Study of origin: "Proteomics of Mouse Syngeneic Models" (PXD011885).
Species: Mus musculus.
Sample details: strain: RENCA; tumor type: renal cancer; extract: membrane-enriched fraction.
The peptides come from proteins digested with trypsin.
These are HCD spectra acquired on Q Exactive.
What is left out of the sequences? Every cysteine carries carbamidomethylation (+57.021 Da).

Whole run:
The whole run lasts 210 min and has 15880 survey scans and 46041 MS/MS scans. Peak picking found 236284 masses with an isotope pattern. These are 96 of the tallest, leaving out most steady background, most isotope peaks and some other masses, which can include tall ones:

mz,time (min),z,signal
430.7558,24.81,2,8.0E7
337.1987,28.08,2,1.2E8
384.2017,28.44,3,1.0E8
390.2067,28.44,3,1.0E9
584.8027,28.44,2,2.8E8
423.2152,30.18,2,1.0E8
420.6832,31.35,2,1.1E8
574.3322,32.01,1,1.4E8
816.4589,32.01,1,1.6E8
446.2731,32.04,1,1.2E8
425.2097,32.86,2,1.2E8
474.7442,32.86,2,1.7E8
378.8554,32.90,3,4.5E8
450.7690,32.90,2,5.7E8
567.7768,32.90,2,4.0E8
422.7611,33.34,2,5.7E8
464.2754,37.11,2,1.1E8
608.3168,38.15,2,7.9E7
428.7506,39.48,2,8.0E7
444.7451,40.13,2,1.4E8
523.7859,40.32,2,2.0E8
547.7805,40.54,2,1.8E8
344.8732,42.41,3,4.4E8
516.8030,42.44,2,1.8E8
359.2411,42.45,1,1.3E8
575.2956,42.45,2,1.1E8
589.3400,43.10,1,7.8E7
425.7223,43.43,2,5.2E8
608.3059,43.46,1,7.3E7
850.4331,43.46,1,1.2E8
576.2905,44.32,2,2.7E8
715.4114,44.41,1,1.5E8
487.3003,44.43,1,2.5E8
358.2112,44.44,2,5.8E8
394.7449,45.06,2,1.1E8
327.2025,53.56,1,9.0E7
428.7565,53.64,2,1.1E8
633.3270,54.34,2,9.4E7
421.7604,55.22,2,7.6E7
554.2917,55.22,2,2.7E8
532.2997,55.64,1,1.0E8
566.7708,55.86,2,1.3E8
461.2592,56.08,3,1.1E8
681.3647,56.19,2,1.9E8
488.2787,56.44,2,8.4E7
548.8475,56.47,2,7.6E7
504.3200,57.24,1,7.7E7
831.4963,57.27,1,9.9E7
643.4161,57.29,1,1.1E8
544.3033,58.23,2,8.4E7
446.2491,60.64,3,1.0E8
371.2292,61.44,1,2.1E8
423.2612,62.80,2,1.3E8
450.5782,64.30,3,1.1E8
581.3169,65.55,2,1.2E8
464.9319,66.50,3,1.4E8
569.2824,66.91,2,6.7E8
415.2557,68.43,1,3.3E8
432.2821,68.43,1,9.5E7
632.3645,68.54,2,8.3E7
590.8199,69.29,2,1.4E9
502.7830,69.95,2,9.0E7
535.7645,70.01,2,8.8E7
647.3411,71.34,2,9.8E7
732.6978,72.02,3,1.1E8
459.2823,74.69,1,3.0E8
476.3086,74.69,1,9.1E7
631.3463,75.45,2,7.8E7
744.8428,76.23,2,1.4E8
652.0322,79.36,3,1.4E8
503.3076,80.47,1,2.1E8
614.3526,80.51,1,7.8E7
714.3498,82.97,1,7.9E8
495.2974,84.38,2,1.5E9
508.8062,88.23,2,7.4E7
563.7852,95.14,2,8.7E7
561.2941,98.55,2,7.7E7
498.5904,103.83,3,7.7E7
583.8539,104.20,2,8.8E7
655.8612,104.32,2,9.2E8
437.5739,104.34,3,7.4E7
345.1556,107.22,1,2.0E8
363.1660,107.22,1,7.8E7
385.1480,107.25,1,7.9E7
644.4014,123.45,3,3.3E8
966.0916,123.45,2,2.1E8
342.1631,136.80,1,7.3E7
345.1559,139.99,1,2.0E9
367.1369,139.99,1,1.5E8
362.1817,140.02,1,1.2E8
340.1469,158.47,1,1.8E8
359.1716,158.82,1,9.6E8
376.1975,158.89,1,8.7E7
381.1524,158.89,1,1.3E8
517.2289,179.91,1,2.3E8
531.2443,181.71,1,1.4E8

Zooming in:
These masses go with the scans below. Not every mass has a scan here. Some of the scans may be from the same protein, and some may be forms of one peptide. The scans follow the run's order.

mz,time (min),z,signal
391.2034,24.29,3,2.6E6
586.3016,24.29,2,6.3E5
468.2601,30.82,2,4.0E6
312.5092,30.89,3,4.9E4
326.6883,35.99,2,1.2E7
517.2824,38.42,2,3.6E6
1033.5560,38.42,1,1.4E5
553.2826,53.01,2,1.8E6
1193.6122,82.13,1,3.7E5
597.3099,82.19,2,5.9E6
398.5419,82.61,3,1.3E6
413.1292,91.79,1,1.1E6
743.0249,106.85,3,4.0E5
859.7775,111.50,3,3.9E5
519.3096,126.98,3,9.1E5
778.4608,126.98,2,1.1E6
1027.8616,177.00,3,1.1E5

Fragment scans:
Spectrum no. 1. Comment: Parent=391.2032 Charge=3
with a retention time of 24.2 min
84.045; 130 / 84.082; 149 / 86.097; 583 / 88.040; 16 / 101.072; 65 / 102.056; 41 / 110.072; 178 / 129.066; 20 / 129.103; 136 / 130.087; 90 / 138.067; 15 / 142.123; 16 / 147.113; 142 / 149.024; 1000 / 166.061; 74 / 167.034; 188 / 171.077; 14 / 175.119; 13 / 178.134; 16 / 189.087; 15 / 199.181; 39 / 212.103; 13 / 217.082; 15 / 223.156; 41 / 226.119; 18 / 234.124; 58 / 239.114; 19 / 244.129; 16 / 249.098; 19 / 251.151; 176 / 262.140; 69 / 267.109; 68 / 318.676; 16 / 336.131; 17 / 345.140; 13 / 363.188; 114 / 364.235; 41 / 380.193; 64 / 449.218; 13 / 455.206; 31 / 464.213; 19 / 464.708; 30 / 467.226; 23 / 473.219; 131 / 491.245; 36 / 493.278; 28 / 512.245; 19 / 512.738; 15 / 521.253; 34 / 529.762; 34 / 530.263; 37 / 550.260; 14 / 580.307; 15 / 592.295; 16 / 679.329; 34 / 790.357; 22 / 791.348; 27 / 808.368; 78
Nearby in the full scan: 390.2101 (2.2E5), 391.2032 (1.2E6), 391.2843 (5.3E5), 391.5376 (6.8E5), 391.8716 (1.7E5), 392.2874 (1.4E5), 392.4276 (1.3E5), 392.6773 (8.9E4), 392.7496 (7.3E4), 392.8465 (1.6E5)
Peak annotations: L/I immonium 86.097; H immonium 110.072; internal LH 251.151; K-NH3 immonium 84.082; y1 147.113; y1-H2O 129.103; y8(2+) 473.219; E-H2O immonium 84.045; y3 363.188; y1-NH3 130.087; y7 808.368; y2 262.140; internal HE 267.109; Q immonium 101.072; internal LHE 380.193; E immonium 102.056; b3 364.235; internal LH-CO 223.156; a2 199.181; y9(2+) 13C 530.263; y4 491.245; y9(2+) 529.762; y6 679.329; y8-NH3(2+) 464.708; b4 493.278; y7-NH3 791.348; internal LHES 467.226; y7-H2O 790.357; internal HE-CO 239.114; internal HE-H2O 249.098; y8-H2O(2+) 464.213; y2-H2O 244.129; D immonium 88.040; y5 592.295; internal ES 217.082; b5 580.307; internal ST 189.087; internal ST-H2O 171.077; internal QTD 345.140
ID: ILHESTQTDK (prob. 90%)
Protein: Monofunctional C1-tetrahydrofolate synthase, mitochondrial (Mthfd1l, Q3V3R1)

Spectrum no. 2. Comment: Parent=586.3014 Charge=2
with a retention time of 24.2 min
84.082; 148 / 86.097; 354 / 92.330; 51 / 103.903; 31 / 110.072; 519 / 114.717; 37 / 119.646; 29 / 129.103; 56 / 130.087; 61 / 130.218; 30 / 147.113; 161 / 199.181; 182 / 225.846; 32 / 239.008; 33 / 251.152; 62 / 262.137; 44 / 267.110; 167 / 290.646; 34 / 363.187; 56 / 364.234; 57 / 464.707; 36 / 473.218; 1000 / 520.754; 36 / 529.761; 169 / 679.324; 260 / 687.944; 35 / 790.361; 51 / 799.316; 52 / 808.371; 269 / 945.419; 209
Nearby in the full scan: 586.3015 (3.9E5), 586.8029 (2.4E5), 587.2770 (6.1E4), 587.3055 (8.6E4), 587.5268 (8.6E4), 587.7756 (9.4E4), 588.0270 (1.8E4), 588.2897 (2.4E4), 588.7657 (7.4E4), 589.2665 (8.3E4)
Same neutral mass as scan 1, in a different charge state and at about the same time. Recurring here: that scan's b3, y1, y2, y3, y6, y7, y8(2+) and y9(2+).
Peak annotations: y8(2+) 473.218; H immonium 110.072; L/I immonium 86.097; y7 808.371; y6 679.324; y8 945.419; a2 199.181; y9(2+) 529.761; internal HE 267.110; y1 147.113; K-NH3 immonium 84.082; internal LH 251.152; y1-NH3 130.087; b3 364.234; y3 363.187; y1-H2O 129.103; y7-H2O 790.361; y2 262.137; y9-H2O(2+) 520.754; y8-NH3(2+) 464.707
ID: ILHESTQTDK (prob. 99%)
Protein: Monofunctional C1-tetrahydrofolate synthase, mitochondrial (Mthfd1l, Q3V3R1)

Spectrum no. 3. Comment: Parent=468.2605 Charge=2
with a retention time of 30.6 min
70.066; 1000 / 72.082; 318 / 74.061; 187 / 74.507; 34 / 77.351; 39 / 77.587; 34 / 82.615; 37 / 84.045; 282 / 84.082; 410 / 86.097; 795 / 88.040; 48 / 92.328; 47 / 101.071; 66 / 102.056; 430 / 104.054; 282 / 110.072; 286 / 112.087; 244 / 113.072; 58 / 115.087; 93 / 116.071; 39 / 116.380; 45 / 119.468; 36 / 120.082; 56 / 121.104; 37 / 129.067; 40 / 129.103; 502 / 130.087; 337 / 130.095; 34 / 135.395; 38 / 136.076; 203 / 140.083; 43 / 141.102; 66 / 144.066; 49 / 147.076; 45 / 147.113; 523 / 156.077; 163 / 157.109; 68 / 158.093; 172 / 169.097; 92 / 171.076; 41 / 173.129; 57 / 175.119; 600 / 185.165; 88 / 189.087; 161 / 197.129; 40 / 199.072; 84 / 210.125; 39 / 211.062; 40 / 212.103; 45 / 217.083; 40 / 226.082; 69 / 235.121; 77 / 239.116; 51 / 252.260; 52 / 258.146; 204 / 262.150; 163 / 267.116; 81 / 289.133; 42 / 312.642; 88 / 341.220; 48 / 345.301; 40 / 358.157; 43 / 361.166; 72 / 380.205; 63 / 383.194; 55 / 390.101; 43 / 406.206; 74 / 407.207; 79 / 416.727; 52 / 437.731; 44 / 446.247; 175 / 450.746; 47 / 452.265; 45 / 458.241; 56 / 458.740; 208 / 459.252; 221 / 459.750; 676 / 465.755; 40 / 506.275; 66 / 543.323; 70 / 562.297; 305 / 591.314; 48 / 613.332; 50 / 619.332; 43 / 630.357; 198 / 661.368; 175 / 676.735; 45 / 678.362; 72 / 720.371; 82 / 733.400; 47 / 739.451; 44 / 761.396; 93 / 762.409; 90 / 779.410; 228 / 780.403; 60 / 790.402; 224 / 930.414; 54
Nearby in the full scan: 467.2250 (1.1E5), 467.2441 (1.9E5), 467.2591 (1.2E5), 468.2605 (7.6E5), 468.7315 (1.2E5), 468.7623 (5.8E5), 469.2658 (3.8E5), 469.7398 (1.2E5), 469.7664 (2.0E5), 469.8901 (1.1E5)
Peak annotations: L/I immonium 86.097; p-NH3(2+) 459.750; y1 175.119; M immonium 104.054; R-NH3 immonium 112.087; y7 779.410; p-H2O(2+) 459.252; b6 630.357; T immonium 74.061; y1-NH3 158.093; b7 761.396; y6 678.362; b5 543.323; y1-H2O 157.109; y4 506.275; b6-NH3 613.332; a7 733.400; y2-NH3 289.133
ID: RTATLSMR (prob. 99%)
Protein: BCL2/adenovirus E1B 19 kDa protein-interacting protein 3 (Bnip3, O55003)

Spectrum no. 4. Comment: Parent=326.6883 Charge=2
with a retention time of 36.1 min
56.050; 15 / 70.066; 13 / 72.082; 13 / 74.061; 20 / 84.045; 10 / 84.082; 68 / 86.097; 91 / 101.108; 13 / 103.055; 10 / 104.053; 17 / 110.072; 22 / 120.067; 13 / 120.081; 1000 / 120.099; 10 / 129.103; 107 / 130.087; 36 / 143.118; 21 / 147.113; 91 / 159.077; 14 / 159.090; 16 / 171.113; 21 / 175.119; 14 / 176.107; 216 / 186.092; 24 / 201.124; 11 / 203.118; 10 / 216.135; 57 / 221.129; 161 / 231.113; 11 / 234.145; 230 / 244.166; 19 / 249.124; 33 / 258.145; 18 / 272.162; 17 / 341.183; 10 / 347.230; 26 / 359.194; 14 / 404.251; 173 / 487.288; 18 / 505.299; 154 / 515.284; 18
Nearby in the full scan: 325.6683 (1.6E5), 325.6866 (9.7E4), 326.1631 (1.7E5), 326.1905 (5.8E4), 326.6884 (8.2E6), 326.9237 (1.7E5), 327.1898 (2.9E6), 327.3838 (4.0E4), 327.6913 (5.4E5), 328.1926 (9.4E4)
Peak annotations: no ion series assigned
ID: no peptide assigned

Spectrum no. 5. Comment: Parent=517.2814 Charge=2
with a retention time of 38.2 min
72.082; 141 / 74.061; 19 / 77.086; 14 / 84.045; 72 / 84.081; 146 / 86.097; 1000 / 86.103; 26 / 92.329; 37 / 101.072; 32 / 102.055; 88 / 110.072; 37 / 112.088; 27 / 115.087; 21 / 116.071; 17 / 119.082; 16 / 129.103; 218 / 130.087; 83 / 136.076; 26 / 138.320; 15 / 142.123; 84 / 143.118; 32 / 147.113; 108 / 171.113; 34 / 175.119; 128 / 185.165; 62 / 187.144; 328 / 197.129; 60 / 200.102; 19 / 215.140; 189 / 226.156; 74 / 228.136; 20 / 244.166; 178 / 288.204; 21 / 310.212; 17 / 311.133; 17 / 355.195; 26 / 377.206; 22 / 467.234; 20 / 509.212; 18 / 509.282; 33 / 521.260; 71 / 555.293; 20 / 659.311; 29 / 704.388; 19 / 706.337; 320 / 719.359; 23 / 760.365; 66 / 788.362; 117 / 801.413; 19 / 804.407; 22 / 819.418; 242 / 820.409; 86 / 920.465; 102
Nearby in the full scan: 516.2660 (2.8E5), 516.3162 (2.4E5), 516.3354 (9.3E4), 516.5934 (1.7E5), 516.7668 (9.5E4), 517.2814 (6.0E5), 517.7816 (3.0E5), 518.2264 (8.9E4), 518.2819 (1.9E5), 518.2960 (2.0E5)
Peak annotations: L/I immonium 86.097; a2 187.144; y7 706.337; y8 819.418; y1-H2O 129.103; b2 215.140; K-NH3 immonium 84.081; y1 147.113; y9 920.465; E immonium 102.055; y1-NH3 130.087; E-H2O immonium 84.045; y5 521.260; b2-H2O 197.129; internal IG 171.113; Q immonium 101.072; internal IG-CO 143.118; y3 377.206; y8-H2O 801.413; T immonium 74.061; b3-H2O 310.212
ID: ITIGQGSTEK (prob. 99%)
Protein: Monofunctional C1-tetrahydrofolate synthase, mitochondrial (Mthfd1l, Q3V3R1)

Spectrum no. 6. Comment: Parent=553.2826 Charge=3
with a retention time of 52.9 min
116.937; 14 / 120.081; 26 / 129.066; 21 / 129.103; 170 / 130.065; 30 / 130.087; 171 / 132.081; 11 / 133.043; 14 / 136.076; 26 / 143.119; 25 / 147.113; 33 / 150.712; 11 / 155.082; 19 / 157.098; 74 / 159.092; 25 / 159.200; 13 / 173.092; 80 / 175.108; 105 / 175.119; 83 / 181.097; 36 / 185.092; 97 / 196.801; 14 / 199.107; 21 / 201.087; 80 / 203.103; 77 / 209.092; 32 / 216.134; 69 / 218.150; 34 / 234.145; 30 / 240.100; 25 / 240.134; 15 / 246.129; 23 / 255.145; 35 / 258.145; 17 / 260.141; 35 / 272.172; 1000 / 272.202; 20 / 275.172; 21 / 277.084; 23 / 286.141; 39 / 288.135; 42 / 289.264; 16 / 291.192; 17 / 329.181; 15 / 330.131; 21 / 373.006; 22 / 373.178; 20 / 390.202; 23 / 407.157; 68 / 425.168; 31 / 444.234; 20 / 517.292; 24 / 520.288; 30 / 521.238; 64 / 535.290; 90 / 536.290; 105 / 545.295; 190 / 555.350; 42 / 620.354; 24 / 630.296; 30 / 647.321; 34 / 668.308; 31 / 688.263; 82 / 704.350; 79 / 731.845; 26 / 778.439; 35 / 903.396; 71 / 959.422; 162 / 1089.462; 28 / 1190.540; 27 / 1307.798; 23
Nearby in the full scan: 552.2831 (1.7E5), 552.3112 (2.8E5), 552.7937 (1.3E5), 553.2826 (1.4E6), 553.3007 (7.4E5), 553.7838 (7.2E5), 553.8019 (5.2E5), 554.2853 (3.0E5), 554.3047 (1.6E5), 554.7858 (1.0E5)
Peak annotations: no ion series assigned
ID: unknown

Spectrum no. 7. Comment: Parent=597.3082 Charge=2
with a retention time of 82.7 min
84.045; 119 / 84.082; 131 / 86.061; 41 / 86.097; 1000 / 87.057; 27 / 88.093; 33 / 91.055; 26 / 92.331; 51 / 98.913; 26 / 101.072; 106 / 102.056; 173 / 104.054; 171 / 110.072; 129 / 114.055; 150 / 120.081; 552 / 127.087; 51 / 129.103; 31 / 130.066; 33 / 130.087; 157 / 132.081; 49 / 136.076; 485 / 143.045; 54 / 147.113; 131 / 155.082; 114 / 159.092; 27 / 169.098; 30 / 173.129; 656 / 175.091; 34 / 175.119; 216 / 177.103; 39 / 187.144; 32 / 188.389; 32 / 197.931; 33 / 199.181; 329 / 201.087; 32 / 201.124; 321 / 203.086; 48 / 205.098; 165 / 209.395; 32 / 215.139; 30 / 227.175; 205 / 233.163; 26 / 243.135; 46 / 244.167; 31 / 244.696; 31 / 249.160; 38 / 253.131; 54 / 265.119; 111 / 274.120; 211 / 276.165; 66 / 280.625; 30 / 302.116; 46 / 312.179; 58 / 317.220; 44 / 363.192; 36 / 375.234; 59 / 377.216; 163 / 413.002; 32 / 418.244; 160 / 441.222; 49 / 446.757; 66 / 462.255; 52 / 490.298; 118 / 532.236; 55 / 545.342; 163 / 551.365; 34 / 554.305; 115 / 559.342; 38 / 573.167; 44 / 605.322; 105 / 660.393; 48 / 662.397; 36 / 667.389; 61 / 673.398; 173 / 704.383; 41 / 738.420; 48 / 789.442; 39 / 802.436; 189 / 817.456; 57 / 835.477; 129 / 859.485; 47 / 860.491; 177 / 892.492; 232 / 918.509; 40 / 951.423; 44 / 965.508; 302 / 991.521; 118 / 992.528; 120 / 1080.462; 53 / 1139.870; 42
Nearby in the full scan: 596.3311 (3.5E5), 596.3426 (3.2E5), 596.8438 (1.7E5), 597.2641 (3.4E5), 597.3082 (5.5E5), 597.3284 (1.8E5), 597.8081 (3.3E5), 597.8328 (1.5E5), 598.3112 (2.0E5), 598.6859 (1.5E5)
Peak annotations: L/I immonium 86.097; y8 892.492; y1 175.119; a2 274.120; E immonium 102.056; y7(2+) 418.244; y7 835.477; H immonium 110.072; E-H2O immonium 84.045; y4 554.305; y8(2+) 446.757; y5 667.389; y2 312.179; y7-H2O 817.456; y3 441.222; y6 738.420; b2 302.116; W immonium 159.092
ID: DWGPALLEHR (prob. 99%)
Protein: Sodium- and chloride-dependent glycine transporter 1 (Slc6a9, P28571)
Likely interfering peptide: SLMAQTLEAVK (2+, m/z 595.83): y1 147.113; b2 201.124; y3 317.220; y5 559.342; y6 660.393; y8 859.485

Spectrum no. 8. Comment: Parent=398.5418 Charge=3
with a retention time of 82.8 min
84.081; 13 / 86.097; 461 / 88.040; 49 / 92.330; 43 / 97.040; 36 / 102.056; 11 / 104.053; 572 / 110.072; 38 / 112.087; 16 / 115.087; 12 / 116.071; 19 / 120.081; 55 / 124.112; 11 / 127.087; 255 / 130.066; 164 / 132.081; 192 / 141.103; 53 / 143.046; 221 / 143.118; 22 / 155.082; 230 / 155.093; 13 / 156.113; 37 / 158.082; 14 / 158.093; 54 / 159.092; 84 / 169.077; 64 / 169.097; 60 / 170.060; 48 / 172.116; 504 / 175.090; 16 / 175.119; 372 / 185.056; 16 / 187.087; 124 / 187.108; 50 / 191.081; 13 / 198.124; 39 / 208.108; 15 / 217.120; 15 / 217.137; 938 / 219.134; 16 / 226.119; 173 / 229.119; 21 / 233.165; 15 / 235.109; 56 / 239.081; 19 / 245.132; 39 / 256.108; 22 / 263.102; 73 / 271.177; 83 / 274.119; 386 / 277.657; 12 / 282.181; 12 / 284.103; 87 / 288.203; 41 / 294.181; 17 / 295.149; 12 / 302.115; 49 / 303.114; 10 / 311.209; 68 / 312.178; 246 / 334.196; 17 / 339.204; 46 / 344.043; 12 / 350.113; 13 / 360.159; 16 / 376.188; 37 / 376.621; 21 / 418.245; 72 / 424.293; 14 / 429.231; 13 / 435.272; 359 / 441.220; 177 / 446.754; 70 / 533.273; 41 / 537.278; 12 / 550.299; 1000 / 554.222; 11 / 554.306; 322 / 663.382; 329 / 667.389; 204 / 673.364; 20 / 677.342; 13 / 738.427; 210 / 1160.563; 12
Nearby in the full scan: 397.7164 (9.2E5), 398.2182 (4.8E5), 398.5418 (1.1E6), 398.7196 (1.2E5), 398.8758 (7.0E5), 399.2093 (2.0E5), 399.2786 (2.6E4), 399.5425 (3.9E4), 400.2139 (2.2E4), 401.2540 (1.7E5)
The same neutral mass as scan 7, at another charge and at about the same time. Shared peaks include scan 7's y1, y2, y3, y4, y5, y6, y7(2+) and y8(2+).
Peak annotations: L/I immonium 86.097; a2 274.119; y1 175.119; y4 554.306; y2 312.178; y6 738.427; y5 667.389; y3 441.220; internal GPA 226.119; b2-H2O 284.103; W immonium 159.092; y7(2+) 418.245; y8(2+) 446.754; y1-NH3 158.093; a1 88.040; b2 302.115; internal GPAL 339.204; H immonium 110.072; y5(2+) 334.196; R-NH3 immonium 112.087; y2-NH3 295.149; internal PAL 282.181; y4-NH3 537.278; y4(2+) 277.657; E immonium 102.056
ID: DWGPALLEHR (prob. 99%)
Protein: Sodium- and chloride-dependent glycine transporter 1 (Slc6a9, P28571)

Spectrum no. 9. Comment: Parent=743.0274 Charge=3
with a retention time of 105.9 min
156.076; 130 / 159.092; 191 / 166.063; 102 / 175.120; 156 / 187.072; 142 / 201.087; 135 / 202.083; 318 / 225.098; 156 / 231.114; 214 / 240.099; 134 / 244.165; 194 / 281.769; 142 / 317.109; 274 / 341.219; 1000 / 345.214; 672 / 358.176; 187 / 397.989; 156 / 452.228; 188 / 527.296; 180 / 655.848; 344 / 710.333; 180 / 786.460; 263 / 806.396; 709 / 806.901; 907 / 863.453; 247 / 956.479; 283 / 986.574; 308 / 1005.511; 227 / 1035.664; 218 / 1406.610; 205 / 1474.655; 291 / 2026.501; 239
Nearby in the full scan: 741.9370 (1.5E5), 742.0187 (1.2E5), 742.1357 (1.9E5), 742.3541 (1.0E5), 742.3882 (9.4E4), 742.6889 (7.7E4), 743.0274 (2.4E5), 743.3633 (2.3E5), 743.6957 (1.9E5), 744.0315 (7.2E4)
Peak annotations: y3 341.219; y13(2+) 13C 806.901; y13(2+) 806.396; y11(2+) 655.848; b2 202.083; b3 317.109; y2 244.165; W immonium 159.092
ID: NSDWIWDWSSRPENIPPK (prob. 90%)
Protein: BCL2/adenovirus E1B 19 kDa protein-interacting protein 3 (Bnip3, O55003)

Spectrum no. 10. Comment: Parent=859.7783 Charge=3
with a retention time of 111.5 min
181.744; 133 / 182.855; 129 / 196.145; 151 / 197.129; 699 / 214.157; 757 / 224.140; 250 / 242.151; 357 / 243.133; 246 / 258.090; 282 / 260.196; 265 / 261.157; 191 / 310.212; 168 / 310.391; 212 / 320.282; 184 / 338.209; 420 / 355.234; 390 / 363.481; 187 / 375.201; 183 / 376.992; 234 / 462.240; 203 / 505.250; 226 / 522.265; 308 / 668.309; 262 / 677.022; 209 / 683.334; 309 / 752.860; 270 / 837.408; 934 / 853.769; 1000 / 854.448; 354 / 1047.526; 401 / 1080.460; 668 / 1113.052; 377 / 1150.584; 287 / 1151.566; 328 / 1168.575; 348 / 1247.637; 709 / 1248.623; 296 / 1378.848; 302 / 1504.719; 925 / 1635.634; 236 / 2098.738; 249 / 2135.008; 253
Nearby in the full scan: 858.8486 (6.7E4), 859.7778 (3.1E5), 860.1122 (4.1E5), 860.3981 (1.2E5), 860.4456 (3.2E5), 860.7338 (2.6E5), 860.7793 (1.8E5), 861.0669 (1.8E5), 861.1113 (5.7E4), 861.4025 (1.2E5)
Peak annotations: p-H2O(3+) 853.769; y7 837.408; y13 1504.719; a2 214.157; y11 1247.637; b3-NH3 338.209; y18(2+) 1047.526; b3 355.234; b2 242.151; y20(2+) 1168.575; y4 522.265; y10 1150.584; internal PC 258.090; y13(2+) 752.860; internal PCPEAI 668.309; b2-H2O 224.140; internal LE 243.133; y4-NH3 505.250; internal SFQV 462.240; y2 261.157; y3 375.201
ID: QLLESFQVKPCPEAISEVFNNK (prob. 90%)
Protein: CD9 antigen (Cd9, P40240)

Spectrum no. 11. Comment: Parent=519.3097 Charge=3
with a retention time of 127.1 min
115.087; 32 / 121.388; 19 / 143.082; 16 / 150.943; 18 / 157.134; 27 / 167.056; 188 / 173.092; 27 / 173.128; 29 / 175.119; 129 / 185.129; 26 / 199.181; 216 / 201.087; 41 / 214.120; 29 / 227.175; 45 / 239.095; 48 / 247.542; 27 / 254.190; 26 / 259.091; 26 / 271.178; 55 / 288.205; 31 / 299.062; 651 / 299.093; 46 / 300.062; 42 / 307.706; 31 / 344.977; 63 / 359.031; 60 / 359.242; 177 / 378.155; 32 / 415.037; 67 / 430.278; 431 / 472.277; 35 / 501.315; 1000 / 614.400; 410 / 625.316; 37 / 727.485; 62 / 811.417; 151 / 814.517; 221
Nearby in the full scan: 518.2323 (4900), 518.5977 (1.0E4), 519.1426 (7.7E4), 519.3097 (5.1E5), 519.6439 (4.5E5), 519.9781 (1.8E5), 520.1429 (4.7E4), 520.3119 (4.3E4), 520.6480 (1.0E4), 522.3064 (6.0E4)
Peak annotations: y5 501.315; y4 430.278; y6 614.400; y8 814.517; a2 199.181; y3 359.242; b8-H2O 811.417; y1 175.119; y7 727.485; y2-NH3 271.178; b2 227.175; internal AE 201.087; b6-H2O 625.316; internal AA-CO 115.087; y6(2+) 307.706; y2 288.205; internal AAA 214.120; internal AE-CO 173.092; internal IA-CO 157.134; internal IA 185.129; internal EE 259.091; internal AA 143.082
ID: LIAEESVSLLAAALR (prob. 99%)
Protein: Monofunctional C1-tetrahydrofolate synthase, mitochondrial (Mthfd1l, Q3V3R1)

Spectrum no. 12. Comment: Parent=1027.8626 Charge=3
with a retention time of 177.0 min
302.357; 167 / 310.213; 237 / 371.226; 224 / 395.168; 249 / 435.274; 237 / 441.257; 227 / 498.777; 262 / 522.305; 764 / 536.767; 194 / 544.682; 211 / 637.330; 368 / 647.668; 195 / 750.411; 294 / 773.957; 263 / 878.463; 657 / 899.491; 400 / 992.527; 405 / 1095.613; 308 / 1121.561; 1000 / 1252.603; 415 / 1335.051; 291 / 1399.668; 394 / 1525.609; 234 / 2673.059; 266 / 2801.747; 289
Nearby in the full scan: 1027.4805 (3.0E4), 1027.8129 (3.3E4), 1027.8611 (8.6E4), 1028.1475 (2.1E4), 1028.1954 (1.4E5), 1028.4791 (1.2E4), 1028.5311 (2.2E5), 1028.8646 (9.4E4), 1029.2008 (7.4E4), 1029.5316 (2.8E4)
Peak annotations: y10 1121.561; y4 522.305; y8 878.463; y11 1252.603; y9 992.527; b9 899.491; y12 1399.668; y5 637.330; b11 1095.613; y6 750.411; y3 435.274; internal PVMI 441.257
ID: LEGVVTNSVPVMILTEFMENGALDSFLR (prob. 90%)
Protein: Ephrin type-B receptor 4 (Ephb4, P54761)

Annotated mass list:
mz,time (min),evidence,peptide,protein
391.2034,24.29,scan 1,ILHESTQTDK,Mthfd1l
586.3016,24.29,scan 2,ILHESTQTDK,Mthfd1l
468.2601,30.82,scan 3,RTATLSMR,Bnip3
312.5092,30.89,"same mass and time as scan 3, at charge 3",RTATLSMR,Bnip3
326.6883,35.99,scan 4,no label,-
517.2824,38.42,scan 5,ITIGQGSTEK,Mthfd1l
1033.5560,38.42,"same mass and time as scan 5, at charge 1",ITIGQGSTEK,Mthfd1l
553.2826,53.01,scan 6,no label,-
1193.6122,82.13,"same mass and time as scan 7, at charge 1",DWGPALLEHR,Slc6a9
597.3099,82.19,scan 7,DWGPALLEHR,Slc6a9
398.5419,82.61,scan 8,DWGPALLEHR,Slc6a9
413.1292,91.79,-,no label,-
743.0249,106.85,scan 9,NSDWIWDWSSRPENIPPK,Bnip3
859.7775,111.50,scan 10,QLLESFQVKPCPEAISEVFNNK,Cd9
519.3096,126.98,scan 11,LIAEESVSLLAAALR,Mthfd1l
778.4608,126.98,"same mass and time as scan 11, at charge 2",LIAEESVSLLAAALR,Mthfd1l
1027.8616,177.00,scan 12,LEGVVTNSVPVMILTEFMENGALDSFLR,Ephb4

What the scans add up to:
- Scans 1, 2, 5 and 11: 3 peptides of Monofunctional C1-tetrahydrofolate synthase, mitochondrial (Mthfd1l, Q3V3R1). These scans cover residues 311-325, 506-515 and 586-595 of its 977 residues.
- Scans 3 and 9: 2 peptides of BCL2/adenovirus E1B 19 kDa protein-interacting protein 3 (Bnip3, O55003). These scans cover residues 106-123 and 132-139 of its 187 residues.